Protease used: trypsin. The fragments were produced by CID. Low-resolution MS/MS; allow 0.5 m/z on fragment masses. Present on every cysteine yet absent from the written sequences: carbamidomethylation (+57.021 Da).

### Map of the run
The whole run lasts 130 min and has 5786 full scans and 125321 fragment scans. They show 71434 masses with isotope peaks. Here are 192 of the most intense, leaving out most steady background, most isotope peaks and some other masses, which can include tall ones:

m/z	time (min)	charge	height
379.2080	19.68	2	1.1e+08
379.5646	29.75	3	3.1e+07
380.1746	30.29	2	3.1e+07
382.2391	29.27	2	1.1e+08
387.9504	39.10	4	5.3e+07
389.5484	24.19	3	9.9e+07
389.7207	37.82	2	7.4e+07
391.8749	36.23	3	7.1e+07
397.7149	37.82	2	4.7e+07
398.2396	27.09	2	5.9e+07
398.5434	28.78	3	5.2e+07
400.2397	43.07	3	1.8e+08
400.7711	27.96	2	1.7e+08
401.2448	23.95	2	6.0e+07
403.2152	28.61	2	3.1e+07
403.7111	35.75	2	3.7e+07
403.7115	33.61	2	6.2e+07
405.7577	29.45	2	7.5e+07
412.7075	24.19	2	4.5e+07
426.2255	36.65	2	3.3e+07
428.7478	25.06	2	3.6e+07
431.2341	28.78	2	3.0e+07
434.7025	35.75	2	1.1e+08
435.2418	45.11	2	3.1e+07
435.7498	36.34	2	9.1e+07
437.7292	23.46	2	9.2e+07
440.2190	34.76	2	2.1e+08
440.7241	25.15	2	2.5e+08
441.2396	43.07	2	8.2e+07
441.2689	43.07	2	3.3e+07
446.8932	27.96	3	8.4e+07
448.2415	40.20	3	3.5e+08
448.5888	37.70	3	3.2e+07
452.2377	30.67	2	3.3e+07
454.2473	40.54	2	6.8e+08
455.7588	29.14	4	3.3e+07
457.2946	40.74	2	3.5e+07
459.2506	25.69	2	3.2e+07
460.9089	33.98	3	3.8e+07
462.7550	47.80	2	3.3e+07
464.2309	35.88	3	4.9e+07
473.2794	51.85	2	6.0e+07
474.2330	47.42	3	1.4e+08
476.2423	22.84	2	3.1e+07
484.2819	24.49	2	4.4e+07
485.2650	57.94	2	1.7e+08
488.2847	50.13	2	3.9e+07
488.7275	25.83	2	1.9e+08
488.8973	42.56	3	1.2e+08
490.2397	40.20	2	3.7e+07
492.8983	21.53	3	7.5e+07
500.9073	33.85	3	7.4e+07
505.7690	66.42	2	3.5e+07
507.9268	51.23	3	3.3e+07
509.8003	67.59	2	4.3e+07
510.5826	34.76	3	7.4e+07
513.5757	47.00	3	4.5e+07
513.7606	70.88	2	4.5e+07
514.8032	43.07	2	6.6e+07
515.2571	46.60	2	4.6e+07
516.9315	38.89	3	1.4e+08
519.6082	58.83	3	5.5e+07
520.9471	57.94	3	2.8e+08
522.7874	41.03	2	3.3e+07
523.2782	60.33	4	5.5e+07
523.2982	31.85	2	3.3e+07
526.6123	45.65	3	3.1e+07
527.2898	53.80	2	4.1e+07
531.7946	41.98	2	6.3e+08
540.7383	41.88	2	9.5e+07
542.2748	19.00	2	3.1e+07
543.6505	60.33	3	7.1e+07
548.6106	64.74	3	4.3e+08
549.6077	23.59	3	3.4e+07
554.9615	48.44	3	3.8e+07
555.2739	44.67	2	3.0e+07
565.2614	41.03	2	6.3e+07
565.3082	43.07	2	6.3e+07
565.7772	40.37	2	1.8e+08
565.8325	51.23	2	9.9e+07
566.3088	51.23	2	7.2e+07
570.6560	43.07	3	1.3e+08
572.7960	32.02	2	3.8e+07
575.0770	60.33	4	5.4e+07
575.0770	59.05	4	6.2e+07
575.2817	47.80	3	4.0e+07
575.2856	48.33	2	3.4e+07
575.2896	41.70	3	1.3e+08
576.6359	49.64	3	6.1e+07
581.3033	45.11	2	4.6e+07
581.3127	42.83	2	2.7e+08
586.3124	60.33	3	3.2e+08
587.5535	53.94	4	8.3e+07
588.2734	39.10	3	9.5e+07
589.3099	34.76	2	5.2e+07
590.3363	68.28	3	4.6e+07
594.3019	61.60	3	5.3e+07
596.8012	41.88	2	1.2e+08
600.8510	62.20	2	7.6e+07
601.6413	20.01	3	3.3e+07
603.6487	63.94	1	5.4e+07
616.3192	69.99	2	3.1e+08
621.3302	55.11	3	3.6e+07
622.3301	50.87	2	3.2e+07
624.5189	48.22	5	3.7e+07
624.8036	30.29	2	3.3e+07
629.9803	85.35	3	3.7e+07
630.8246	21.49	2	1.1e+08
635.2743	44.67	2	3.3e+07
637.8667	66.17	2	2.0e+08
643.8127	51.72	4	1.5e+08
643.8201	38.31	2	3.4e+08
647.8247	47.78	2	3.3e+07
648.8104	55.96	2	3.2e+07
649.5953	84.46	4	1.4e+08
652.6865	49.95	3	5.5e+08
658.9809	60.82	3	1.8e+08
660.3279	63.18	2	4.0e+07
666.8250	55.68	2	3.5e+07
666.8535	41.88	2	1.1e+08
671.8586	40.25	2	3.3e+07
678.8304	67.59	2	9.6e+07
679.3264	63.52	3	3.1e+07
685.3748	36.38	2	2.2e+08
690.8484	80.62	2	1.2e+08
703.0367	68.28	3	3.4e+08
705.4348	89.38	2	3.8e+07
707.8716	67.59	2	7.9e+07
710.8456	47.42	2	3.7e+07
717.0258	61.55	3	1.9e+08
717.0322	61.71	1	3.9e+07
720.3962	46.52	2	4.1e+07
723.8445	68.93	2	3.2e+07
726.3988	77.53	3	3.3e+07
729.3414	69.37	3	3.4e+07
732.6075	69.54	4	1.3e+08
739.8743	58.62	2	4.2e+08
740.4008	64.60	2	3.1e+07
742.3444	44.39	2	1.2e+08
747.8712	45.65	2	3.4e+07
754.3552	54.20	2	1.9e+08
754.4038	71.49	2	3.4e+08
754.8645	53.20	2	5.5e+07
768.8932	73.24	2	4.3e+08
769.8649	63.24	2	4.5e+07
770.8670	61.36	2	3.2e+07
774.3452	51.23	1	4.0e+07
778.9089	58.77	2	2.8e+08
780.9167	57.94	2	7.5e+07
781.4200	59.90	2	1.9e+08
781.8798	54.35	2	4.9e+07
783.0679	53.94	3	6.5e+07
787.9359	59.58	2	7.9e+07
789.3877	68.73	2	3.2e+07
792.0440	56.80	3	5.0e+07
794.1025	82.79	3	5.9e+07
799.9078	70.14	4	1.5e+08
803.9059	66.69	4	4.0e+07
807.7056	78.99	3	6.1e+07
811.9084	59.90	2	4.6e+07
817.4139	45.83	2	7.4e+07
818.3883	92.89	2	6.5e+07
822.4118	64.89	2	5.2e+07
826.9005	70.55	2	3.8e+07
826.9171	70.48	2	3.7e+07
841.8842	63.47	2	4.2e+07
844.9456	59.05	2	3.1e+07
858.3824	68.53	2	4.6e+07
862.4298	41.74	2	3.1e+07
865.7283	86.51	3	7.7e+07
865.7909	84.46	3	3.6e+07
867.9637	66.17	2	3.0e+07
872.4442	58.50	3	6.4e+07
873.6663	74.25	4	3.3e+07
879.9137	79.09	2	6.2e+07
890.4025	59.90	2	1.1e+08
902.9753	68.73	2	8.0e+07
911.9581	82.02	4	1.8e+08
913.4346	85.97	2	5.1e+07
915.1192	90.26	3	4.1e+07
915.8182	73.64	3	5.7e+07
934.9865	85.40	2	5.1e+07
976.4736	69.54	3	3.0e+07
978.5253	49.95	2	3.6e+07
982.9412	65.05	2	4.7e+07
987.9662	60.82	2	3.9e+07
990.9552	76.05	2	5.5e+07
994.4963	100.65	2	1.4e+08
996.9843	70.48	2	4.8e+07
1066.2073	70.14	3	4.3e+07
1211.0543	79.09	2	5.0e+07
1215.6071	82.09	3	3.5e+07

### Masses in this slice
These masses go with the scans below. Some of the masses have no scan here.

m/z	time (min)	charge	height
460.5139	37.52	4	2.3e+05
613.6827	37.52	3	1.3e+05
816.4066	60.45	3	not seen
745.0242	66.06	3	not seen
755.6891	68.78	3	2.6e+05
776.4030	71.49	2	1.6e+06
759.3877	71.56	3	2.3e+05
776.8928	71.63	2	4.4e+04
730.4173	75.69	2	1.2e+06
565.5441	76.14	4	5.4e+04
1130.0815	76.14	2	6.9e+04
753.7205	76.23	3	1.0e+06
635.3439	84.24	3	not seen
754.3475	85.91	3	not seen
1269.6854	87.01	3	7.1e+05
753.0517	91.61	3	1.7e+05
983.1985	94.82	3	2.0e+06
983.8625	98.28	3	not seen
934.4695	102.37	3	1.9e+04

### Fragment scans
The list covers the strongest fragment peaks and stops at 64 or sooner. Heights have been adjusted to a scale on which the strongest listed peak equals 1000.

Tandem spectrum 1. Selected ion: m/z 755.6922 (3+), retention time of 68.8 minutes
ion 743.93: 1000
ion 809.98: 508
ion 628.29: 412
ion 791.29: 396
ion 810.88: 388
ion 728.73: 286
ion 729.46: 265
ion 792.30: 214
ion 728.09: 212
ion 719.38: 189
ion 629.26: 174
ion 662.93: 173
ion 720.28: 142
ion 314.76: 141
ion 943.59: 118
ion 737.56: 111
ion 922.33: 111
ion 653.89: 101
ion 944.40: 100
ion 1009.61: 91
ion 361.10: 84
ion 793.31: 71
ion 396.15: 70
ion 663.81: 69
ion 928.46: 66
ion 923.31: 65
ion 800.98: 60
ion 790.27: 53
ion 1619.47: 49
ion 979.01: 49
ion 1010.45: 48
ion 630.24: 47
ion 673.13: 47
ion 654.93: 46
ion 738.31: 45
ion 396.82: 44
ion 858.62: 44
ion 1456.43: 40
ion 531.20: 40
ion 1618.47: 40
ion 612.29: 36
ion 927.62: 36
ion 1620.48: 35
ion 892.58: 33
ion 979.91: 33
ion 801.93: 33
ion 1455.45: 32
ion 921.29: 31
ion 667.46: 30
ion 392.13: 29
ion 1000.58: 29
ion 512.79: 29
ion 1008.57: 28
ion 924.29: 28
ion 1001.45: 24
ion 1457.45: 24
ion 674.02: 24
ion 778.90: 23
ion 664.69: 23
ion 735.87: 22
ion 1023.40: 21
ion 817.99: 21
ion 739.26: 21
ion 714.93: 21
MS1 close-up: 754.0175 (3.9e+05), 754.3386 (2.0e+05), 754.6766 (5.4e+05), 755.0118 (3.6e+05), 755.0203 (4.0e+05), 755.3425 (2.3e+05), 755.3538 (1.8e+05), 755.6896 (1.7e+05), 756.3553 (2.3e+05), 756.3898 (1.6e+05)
Best hit: unidentified

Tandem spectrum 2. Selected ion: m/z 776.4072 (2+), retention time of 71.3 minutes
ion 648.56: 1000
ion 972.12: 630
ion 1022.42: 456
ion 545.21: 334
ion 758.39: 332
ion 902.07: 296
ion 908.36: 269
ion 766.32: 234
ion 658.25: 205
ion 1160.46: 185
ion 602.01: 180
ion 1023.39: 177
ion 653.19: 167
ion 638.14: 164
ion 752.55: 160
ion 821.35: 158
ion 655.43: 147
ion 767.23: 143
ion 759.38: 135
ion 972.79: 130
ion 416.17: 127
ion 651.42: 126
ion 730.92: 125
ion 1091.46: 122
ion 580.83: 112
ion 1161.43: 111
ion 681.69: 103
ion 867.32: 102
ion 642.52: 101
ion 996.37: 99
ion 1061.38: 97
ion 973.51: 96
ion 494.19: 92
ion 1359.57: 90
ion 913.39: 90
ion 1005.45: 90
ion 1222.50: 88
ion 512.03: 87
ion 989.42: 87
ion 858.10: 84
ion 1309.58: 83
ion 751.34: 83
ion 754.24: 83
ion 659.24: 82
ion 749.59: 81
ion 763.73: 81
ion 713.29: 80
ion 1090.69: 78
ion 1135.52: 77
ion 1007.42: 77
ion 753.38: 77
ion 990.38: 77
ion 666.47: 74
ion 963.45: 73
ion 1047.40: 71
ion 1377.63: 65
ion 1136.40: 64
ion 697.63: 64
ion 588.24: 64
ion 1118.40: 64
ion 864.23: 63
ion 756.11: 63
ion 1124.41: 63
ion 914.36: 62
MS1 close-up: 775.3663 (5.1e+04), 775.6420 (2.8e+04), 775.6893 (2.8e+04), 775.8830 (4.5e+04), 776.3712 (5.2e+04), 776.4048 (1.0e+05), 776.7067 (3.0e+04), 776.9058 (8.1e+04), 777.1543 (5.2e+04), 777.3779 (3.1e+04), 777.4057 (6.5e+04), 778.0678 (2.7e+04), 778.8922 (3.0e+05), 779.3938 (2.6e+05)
Best hit: ELSSLNSYLEQLR, probability 99%
Fragment matches: 416.17 y3, 545.21 y4, 655.43 y11++, 658.25 y5, 659.24 y5 13C, 713.29 b7-H2O, 821.35 y6, 908.36 y7, 989.42 b9-H2O, 1005.45 y8-NH3, 1007.42 b9, 1022.42 y8, 1023.39 y8 13C, 1135.52 y9, 1136.40 b10, 1222.50 y10, 1309.58 y11, 1359.57 b12-H2O, 1377.63 b12

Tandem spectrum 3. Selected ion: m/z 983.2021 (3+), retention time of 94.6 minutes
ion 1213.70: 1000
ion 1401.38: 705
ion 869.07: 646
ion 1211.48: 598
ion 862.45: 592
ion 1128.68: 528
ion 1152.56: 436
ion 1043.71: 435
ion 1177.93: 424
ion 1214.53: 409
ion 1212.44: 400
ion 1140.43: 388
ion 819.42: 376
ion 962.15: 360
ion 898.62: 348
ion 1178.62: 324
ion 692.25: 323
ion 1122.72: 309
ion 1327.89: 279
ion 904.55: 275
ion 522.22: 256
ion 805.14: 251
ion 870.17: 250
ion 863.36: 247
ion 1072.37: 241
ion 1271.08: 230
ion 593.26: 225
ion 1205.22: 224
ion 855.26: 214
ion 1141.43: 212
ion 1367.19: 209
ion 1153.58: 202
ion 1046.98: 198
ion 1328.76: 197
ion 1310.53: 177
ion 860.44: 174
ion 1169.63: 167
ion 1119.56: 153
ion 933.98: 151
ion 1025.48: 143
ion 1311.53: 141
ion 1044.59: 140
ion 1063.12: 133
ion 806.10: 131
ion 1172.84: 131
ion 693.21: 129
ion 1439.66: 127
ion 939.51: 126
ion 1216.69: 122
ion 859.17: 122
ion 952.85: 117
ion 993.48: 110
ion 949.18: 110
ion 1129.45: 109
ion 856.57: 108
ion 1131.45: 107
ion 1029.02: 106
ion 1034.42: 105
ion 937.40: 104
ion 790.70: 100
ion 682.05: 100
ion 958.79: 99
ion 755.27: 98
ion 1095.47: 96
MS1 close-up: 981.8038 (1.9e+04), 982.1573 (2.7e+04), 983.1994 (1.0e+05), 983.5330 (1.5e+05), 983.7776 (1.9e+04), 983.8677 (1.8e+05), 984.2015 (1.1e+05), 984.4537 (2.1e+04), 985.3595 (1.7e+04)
Best hit: TIVAINKDPEAPIFQVADYGIVADLFK, probability 99%
Fragment matches: 522.22 y4, 593.26 y5, 682.05 b13++, 692.25 y6, 693.21 y6 13C, 755.27 b14++, 819.42 b15++, 855.26 b8 or y23+++, 862.45 y8, 863.36 y8 13C, 869.07 b16++, 898.62 y16++, 904.55 b17++, 933.98 y17++, 962.15 b18++, 1025.48 y9, 1034.42 b19-H2O++, 1043.71 b19++, 1046.98 y19++, 1063.12 b20-H2O++, 1072.37 b20++, 1119.56 b21-H2O++, 1128.68 b21++, 1140.43 y10, 1141.43 y10 13C, 1152.56 b11, 1153.58 b11 13C, 1177.93 b22++, 1211.48 y11, 1212.44 y11 13C, 1213.70 b23++, 1271.08 b24++, 1310.53 y12, 1311.53 y12 13C, 1327.89 b25++, 1367.19 y25++, 1401.38 b26++

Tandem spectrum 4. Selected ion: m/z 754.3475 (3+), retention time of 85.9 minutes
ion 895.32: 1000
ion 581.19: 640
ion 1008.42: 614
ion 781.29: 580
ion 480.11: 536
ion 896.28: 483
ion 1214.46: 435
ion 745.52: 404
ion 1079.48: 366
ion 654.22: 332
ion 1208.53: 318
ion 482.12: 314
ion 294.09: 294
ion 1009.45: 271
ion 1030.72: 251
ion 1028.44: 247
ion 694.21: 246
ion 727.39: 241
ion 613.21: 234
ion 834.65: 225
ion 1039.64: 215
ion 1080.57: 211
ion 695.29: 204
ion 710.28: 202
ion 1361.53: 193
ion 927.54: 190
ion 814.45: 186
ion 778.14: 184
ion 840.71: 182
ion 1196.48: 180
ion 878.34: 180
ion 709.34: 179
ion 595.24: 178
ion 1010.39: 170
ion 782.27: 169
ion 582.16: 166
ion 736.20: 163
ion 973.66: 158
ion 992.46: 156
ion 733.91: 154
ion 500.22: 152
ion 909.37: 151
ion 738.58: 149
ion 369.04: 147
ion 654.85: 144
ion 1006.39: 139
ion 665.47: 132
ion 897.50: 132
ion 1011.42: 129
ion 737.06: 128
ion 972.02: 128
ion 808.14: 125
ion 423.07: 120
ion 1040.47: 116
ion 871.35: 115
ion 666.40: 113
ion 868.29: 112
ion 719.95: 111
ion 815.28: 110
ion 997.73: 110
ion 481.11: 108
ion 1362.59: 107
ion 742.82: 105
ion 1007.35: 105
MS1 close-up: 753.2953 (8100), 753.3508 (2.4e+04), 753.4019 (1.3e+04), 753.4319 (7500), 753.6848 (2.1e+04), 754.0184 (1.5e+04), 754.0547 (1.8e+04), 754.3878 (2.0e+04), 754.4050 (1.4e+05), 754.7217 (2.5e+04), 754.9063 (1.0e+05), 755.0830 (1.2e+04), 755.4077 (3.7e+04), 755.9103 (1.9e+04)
Best hit: NSSFSGGDGRVSTLSSCREEK at M+1, probability 45%; other, probability 55%
Fragment matches: 878.34 y7-NH3, 895.32 y7, 896.28 y7 13C, 1008.42 y8, 1009.45 y8 13C, 1196.48 y10

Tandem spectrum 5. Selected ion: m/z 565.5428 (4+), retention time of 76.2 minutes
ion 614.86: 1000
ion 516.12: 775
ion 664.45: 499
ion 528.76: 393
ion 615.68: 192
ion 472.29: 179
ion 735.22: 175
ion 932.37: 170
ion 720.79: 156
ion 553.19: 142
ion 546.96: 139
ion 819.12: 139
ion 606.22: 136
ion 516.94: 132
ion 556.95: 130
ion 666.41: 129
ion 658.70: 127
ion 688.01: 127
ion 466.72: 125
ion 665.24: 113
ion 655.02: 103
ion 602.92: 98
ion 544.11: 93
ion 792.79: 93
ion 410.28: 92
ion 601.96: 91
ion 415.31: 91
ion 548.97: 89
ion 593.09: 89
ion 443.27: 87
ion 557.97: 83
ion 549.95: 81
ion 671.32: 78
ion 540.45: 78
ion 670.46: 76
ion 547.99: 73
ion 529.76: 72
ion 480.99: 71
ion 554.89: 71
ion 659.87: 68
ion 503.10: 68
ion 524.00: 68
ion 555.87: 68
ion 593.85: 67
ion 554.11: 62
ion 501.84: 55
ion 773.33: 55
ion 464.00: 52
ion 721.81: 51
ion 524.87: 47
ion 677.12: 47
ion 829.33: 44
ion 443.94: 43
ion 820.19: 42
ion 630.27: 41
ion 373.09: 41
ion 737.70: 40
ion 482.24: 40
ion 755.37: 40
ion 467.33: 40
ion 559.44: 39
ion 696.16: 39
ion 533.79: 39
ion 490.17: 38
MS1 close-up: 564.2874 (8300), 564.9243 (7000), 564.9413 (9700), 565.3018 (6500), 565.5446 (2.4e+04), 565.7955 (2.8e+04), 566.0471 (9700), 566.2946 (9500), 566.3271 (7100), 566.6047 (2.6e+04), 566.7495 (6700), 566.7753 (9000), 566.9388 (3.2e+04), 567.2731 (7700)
Best hit: LMNESLMLVTALNPHIGYDK, probability 90%
Fragment matches: 410.28 y11+++ or b7++, 415.31 y7++, 443.27 y12+++, 464.00 y4-H2O, 472.29 y8++, 516.12 b9++, 528.76 y9++, 614.86 y11++, 658.70 b12++, 664.45 y12++, 688.01 b6, 720.79 y13++, 819.12 b7, 820.19 b7 13C, 829.33 y7, 932.37 b8

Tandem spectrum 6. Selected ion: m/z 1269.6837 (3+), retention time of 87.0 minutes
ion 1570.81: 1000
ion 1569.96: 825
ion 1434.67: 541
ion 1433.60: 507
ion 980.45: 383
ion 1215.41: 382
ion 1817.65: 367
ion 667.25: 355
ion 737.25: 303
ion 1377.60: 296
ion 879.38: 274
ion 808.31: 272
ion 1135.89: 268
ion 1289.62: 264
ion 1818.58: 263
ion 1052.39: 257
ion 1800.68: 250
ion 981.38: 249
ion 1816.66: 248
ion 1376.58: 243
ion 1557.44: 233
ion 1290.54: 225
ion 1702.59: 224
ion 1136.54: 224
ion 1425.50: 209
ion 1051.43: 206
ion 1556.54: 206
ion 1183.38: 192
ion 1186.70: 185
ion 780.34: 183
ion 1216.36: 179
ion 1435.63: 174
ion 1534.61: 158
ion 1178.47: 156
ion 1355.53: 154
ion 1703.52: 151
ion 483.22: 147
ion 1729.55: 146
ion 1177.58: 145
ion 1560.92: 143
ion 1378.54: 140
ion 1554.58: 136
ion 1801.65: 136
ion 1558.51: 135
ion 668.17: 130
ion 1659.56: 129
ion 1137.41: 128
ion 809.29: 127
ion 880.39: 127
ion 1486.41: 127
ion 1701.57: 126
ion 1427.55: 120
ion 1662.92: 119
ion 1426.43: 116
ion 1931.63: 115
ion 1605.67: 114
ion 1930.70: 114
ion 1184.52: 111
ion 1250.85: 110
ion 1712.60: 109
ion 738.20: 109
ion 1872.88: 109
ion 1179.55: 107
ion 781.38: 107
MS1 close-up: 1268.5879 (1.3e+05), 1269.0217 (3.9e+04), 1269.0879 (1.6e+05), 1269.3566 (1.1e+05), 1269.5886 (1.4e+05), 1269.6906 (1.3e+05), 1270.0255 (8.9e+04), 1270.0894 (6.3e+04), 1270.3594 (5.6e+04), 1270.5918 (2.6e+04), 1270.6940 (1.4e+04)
Best hit: LPPGVDPAAVTSALSPEGVLSIQ(+0.98)ATPASAQAQLPSPPAAK at M+1, probability 40%; LPPGVDPAAVTSALSPEGVLSIQATPASAQ(+0.98)AQLPSPPAAK at M+1, probability 15%; LPPGVDPAAVTSALSPEGVLSIQ(+0.98)ATPASAQAQ(+0.98)LPSPPAAK, probability 5%; other, probability 40%
Fragment matches for the first candidate: 483.22 y5, 667.25 y7, 668.17 y7 13C, 737.25 b16++, 780.34 y8, 781.38 y8 13C, 980.45 b21++, 1136.54 b24++, 1178.47 y12, 1179.55 y12 13C, 1215.41 y25++, 1289.62 b14, 1290.54 b14 13C, 1376.58 b15, 1433.60 y15, 1434.67 y15 13C, 1534.61 y16, 1570.81 b33++, 1605.67 y17, 1659.56 b18

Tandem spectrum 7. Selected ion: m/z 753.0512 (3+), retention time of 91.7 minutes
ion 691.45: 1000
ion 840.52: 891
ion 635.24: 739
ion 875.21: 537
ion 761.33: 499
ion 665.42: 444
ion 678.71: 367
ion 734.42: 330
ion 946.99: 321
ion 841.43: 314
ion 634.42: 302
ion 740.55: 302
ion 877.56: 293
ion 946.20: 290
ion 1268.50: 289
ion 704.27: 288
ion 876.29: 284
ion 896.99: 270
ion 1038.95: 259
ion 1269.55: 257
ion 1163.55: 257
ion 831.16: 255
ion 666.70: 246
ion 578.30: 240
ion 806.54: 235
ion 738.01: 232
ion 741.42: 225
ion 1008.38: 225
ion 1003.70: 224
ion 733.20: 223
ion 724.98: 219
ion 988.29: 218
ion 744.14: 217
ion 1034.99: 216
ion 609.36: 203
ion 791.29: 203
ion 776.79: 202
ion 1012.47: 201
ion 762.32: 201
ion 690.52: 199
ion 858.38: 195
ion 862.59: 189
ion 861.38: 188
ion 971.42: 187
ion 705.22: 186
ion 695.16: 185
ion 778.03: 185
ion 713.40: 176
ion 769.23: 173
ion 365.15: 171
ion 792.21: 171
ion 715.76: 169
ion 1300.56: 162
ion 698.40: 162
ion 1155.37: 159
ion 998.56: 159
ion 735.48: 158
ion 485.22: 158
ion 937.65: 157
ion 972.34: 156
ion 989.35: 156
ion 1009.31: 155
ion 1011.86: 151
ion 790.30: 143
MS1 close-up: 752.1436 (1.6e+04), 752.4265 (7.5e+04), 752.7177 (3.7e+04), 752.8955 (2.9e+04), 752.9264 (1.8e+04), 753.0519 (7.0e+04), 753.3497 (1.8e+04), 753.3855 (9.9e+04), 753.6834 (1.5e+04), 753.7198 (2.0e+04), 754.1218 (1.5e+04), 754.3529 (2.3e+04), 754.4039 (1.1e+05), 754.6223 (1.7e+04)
Best hit: AVANETGAFFFLINGPEIMSK at M+1, probability 90%
Fragment matches: 365.15 y3, 485.22 b5, 578.30 b11++, 635.24 b12++, 691.45 b13++, 698.40 y12++, 704.27 y6, 761.33 y7, 762.32 y7 13C, 776.79 b15++, 858.38 y8-NH3, 861.38 b9, 875.21 y8, 876.29 y8 13C, 971.42 y9-NH3, 988.29 y9, 989.35 y9 13C, 1008.38 b10, 1009.31 b10 13C, 1011.86 b19++, 1155.37 b11, 1268.50 b12, 1269.55 b12 13C

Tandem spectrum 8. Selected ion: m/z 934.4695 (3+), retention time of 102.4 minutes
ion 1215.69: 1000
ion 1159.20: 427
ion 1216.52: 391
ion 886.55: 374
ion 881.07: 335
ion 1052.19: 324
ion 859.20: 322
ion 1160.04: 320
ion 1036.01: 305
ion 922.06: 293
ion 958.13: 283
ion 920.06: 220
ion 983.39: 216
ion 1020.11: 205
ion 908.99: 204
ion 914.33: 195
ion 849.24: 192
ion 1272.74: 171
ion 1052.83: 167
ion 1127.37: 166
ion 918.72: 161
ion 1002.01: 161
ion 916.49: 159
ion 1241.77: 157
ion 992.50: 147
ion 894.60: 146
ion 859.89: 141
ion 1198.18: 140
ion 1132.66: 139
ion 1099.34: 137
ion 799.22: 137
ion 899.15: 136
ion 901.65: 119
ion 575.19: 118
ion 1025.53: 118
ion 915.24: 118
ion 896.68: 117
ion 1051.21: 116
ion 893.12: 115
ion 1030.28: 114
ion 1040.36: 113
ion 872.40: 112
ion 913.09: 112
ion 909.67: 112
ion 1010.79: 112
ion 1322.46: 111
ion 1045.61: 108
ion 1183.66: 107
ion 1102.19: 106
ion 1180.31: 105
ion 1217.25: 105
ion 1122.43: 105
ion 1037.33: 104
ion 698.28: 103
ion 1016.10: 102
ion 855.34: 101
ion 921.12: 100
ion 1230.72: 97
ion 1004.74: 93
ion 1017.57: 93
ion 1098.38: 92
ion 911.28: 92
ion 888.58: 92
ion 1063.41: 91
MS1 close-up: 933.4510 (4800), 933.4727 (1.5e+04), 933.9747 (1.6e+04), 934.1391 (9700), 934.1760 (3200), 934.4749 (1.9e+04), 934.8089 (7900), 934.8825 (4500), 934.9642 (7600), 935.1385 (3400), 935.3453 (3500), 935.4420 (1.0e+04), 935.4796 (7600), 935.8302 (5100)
Best hit: DAAIIDVTSSFTSLVLDN(+0.98)VNRYDSGK, probability 35%; DAAIIDVTSSFTSLVLDNVN(+0.98)RYDSGK, probability 25%; DAAIIDVTSSFTSLVLDNVNRYDSGK at M+1, probability 10%; other, probability 30%
Fragment matches for the first candidate: 698.28 b7, 886.55 b9, 1002.01 y18++, 1052.19 y19++, 1102.19 y20++, 1272.74 y23++

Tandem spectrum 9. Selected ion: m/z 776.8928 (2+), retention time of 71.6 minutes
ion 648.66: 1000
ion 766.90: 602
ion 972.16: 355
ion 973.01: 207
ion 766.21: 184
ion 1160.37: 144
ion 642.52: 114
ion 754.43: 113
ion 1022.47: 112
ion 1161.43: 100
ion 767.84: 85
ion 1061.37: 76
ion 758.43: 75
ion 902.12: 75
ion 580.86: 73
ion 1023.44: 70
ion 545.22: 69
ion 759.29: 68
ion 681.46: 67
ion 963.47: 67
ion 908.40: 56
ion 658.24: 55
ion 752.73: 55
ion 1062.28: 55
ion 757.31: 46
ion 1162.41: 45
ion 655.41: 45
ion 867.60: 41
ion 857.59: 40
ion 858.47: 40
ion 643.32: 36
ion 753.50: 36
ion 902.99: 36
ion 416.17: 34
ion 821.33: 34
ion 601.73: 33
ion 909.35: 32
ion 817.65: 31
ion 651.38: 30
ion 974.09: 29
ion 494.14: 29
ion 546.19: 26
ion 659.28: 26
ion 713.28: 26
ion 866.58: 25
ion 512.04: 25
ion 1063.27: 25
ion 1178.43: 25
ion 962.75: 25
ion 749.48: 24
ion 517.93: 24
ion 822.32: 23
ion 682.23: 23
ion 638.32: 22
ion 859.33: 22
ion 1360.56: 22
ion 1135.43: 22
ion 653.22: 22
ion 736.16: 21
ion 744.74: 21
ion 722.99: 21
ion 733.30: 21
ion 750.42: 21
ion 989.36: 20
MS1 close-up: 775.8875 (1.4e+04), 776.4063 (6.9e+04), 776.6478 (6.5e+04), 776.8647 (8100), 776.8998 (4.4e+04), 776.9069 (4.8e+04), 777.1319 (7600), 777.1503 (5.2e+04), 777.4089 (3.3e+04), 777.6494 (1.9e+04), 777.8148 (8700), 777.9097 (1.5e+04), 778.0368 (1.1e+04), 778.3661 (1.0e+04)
Best hit: ELSSLNSYLEQLR at M+1, probability 30%; ELSSLN(+0.98)SYLEQLR, probability 5%; other, probability 65%
A deamidated peptide is hard to tell from a heavier isotope of the unmodified one.
Fragment matches for the first candidate: 416.17 y3, 545.22 y4, 546.19 y4 13C, 658.24 y5, 659.28 y5 13C, 713.28 b7-H2O, 766.90 p-H2O++, 821.33 y6, 822.32 y6 13C, 908.40 y7, 909.35 y7 13C, 989.36 b9-H2O, 1022.47 y8, 1023.44 y8 13C, 1135.43 y9, 1360.56 b12-NH3

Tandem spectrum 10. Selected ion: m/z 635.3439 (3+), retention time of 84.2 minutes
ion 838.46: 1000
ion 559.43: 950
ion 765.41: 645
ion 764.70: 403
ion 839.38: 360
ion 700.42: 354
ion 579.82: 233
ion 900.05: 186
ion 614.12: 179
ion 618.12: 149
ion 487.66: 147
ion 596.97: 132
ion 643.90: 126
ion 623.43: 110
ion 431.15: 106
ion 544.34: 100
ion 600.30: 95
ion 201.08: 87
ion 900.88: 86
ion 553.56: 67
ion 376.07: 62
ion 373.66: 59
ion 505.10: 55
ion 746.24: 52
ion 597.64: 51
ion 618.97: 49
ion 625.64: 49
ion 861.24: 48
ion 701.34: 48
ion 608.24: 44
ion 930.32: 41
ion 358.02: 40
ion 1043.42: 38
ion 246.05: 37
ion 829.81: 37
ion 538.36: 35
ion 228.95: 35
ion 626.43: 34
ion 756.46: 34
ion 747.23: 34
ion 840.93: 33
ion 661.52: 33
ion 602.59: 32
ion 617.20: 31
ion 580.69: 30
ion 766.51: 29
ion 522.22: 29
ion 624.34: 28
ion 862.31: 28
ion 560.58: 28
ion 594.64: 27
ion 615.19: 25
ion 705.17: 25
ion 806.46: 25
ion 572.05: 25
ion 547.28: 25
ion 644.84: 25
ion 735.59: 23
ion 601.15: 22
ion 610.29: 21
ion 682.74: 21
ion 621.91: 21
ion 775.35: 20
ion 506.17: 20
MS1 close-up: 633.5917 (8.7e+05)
Best hit: LM(+15.99)RQLGLTDNQIQMVK, probability 98%
Fragment matches: 246.05 y2, 431.15 y7++, 505.10 y4, 506.17 y4 13C, 579.82 b10++, 600.30 y5-H2O, 601.15 y5-H2O 13C, 618.12 y5, 618.97 y5 13C, 623.43 y11++, 643.90 b11++, 700.42 b12++, 746.24 y6, 764.70 b13++, 829.81 b14++

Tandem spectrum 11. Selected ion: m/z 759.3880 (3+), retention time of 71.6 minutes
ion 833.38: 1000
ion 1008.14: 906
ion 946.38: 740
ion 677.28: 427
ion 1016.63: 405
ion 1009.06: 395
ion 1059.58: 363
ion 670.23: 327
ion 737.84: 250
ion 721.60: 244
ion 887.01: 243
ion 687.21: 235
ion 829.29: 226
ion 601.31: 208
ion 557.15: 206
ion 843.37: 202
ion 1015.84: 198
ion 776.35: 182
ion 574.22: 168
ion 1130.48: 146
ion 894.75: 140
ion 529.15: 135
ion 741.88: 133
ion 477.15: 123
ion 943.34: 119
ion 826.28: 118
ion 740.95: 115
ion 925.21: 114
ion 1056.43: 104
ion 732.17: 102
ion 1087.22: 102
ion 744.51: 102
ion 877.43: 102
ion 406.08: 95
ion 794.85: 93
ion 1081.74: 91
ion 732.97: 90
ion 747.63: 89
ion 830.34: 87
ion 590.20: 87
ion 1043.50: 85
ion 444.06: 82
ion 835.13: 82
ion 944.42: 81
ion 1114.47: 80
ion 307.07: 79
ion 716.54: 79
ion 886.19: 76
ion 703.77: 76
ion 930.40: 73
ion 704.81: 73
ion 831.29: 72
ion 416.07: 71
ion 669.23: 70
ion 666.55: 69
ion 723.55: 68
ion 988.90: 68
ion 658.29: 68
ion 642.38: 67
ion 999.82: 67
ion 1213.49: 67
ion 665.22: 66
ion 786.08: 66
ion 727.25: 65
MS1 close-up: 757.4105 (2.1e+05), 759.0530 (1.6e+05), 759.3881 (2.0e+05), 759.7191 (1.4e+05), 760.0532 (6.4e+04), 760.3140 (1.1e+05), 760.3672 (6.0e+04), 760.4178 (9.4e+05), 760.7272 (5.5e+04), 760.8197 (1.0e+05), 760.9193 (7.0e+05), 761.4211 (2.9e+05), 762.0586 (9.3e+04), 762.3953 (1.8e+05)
Best hit: LMNESLM(+15.99)LVTALNPHIGYDK at M+1, probability 60%; LMNESLM(+15.99)LVTALN(+0.98)PHIGYDK, probability 20%; LM(+15.99)NESLMLVTALN(+0.98)PHIGYDK, probability 5%; other, probability 15%
Fragment matches for the first candidate: 557.15 b5-H2O, 601.31 b11-H2O++, 670.23 b6-H2O, 732.17 y6, 794.85 y14++, 829.29 y7, 830.34 y7 13C, 894.75 y16++, 930.40 b8-H2O, 943.34 y8, 944.42 y8 13C, 1015.84 y18++, 1056.43 y9, 1081.74 y19++

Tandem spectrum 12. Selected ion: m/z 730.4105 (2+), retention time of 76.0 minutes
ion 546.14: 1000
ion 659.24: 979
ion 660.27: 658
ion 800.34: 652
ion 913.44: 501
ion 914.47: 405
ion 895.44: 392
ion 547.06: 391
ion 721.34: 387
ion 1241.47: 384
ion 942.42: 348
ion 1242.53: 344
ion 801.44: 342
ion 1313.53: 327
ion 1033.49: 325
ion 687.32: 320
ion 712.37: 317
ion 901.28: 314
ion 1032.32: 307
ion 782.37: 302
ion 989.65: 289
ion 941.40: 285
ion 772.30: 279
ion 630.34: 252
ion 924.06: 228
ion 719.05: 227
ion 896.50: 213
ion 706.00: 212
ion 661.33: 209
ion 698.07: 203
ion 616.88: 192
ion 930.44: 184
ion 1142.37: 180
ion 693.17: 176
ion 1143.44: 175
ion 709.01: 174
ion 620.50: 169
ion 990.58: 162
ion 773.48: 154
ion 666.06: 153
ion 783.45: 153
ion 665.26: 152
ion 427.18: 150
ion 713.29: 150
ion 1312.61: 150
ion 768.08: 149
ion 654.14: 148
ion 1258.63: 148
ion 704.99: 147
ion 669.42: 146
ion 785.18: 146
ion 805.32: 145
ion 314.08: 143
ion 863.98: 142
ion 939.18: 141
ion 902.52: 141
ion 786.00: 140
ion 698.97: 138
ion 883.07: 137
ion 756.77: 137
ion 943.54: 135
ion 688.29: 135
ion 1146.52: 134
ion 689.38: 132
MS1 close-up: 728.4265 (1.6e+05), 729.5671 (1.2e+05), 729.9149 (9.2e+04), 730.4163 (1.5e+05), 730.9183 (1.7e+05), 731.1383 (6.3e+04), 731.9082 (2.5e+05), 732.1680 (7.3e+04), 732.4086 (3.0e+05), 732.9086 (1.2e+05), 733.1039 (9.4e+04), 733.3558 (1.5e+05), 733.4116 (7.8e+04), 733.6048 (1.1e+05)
Best hit: TVLIMELIN(+0.98)N(+0.98)VAK, probability 80%; other, probability 20%
Fragment matches: 314.08 b3, 427.18 b4, 630.34 y11++, 660.27 y6, 661.33 y6 13C, 687.32 b6, 688.29 b6 13C, 721.34 p-H2O++, 782.37 b7-H2O, 783.45 b7-H2O 13C, 800.34 b7, 801.44 b7 13C, 895.44 b8-H2O, 896.50 b8-H2O 13C, 913.44 b8, 1033.49 y9, 1146.52 y10, 1313.53 b12

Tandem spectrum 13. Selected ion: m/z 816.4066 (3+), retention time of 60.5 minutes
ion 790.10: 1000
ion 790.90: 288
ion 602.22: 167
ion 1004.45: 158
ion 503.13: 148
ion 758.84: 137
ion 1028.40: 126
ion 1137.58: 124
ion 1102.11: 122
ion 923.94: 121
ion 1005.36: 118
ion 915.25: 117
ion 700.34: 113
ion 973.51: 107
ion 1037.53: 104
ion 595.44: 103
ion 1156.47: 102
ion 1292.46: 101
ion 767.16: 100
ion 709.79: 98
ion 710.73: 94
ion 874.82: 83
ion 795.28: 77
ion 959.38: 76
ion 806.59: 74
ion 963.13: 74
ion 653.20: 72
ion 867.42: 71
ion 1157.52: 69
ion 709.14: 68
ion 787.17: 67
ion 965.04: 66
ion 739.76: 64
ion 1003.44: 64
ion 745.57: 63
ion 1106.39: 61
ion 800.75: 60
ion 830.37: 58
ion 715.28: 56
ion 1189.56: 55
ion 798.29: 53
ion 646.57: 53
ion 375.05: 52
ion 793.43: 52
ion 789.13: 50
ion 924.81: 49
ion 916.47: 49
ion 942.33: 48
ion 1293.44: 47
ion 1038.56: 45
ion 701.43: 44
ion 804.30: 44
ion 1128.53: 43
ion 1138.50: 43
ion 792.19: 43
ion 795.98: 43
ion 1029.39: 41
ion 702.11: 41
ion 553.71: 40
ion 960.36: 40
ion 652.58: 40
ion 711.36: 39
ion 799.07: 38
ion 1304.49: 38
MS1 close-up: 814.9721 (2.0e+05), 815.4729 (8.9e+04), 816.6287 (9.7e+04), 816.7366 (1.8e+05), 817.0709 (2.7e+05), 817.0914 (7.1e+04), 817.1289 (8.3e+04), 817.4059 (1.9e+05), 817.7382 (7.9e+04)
Best hit: none found

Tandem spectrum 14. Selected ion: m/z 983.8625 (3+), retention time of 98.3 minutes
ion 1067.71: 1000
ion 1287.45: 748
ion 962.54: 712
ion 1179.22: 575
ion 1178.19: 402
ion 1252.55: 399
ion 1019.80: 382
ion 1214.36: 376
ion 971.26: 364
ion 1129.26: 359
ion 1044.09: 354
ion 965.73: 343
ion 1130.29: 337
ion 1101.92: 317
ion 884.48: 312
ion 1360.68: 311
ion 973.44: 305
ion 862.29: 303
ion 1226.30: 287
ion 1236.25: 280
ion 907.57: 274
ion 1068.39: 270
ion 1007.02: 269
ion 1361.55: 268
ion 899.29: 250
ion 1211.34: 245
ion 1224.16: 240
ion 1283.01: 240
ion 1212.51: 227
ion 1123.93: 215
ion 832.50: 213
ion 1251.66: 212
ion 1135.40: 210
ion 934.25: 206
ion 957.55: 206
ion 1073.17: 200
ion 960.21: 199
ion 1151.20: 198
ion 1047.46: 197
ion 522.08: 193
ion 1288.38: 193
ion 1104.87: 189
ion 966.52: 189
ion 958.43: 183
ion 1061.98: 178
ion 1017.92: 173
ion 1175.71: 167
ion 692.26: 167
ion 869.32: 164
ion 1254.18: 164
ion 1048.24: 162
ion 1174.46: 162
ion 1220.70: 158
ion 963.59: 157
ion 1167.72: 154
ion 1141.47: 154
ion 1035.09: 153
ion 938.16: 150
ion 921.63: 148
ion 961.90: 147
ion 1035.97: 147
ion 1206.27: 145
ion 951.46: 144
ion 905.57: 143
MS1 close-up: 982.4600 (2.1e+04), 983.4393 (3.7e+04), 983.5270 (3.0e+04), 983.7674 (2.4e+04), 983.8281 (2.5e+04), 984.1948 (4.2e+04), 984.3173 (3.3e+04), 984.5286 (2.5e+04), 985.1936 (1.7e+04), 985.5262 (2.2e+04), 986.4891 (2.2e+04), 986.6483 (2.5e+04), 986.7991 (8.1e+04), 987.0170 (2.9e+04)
Best hit: TIVAINKDPEAPIFQ(+0.98)VADYGIVADLFK at M+1, probability 65%; TIVAIN(+0.98)KDPEAPIFQVADYGIVADLFK at M+1, probability 25%
Fragment matches for the first candidate: 692.26 y6, 862.29 y8, 899.29 y16++, 962.54 b18++, 1044.09 b19++, 1047.46 y19++, 1129.26 b21++, 1214.36 b23++, 1226.30 y22++, 1283.01 y23++

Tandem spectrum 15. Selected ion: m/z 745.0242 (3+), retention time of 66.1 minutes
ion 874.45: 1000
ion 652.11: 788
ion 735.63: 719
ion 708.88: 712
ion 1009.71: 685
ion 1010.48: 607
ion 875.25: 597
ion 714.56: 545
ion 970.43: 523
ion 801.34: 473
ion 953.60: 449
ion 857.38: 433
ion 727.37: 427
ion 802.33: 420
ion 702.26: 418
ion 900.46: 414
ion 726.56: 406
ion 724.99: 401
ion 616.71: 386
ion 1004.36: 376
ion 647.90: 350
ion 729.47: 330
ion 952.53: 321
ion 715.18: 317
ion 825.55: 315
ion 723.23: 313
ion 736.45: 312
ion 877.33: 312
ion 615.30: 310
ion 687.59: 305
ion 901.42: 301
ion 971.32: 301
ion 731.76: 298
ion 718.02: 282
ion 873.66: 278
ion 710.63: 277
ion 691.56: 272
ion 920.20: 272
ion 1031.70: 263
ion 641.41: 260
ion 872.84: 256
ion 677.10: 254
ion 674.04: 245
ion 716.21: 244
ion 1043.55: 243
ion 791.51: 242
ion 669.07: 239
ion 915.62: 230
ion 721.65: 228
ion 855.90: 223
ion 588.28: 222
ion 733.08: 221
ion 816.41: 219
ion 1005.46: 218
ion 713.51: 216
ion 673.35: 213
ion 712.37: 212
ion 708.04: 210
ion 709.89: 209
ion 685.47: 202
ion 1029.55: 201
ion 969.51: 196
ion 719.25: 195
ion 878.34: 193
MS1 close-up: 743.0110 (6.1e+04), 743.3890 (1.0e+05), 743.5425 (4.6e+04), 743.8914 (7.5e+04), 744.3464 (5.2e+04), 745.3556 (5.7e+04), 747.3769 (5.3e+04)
Best hit: YETEKNN(+0.98)GAGYFLEHLAFK at M+1, probability 75%; YETEKN(+0.98)NGAGYFLEHLAFK at M+1, probability 10%; other, probability 15%
Fragment matches for the first candidate: 615.30 y5, 677.10 y12++, 791.51 y14++, 857.38 y7, 920.20 y16++, 970.43 y17++ or b17++, 1004.36 y8, 1005.46 y8 13C, 1043.55 b18++

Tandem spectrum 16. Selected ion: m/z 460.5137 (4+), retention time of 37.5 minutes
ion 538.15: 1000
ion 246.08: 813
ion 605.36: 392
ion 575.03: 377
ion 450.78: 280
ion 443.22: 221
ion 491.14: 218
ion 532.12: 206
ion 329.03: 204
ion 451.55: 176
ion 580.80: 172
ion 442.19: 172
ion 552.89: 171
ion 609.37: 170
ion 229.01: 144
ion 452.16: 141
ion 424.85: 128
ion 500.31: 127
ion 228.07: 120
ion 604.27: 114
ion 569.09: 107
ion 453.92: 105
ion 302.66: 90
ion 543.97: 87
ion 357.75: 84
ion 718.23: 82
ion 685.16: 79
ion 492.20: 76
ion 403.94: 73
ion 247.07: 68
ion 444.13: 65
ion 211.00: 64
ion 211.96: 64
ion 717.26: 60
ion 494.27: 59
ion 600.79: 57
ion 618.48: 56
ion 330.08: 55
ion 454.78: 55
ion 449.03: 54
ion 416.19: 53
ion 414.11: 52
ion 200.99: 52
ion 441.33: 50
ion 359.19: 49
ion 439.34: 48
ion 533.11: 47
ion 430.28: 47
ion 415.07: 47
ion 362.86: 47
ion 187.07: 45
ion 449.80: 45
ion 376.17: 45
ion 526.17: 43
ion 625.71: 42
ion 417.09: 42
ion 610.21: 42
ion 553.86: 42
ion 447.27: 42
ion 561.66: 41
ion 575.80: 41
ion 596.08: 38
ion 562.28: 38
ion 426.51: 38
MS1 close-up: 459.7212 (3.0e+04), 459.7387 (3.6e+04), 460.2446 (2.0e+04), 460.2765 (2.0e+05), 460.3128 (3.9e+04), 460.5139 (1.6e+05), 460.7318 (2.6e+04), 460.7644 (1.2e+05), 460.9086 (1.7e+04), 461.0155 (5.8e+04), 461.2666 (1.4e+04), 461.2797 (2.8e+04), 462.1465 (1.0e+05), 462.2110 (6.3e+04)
Best hit: VQLLHTQNTSLIN(+0.98)TKK, probability 95%
Fragment matches: 228.07 b2, 246.08 y4++, 302.66 y8+++ or y5++, 376.17 y3, 491.14 y4, 492.20 y4 13C, 500.31 y13+++, 538.15 y14+++, 552.89 b10-H2O++, 580.80 y15+++, 604.27 y5, 609.37 b11-H2O++, 717.26 y6

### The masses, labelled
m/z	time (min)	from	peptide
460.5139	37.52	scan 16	VQLLHTQNTSLIN(+0.98)TKK
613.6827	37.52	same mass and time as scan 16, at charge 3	VQLLHTQNTSLIN(+0.98)TKK
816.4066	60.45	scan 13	not assigned
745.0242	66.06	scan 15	YETEKNN(+0.98)GAGYFLEHLAFK at M+1 (uncertain)
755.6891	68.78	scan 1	not assigned
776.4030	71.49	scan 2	ELSSLNSYLEQLR
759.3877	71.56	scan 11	LMNESLM(+15.99)LVTALNPHIGYDK at M+1 (modification uncertain)
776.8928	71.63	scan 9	ELSSLNSYLEQLR at M+1 (only a guess)
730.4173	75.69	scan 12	TVLIMELIN(+0.98)N(+0.98)VAK (uncertain)
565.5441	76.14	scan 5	LMNESLMLVTALNPHIGYDK
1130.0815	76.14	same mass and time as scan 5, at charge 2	LMNESLMLVTALNPHIGYDK
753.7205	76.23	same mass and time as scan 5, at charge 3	LMNESLMLVTALNPHIGYDK
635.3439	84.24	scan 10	LM(+15.99)RQLGLTDNQIQMVK
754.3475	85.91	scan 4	NSSFSGGDGRVSTLSSCREEK at M+1 (only a guess)
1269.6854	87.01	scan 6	LPPGVDPAAVTSALSPEGVLSIQ(+0.98)ATPASAQAQLPSPPAAK at M+1 (only a guess)
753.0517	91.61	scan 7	AVANETGAFFFLINGPEIMSK at M+1
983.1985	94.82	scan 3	TIVAINKDPEAPIFQVADYGIVADLFK
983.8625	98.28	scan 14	TIVAINKDPEAPIFQ(+0.98)VADYGIVADLFK at M+1 (uncertain)
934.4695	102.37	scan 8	DAAIIDVTSSFTSLVLDN(+0.98)VNRYDSGK (only a guess)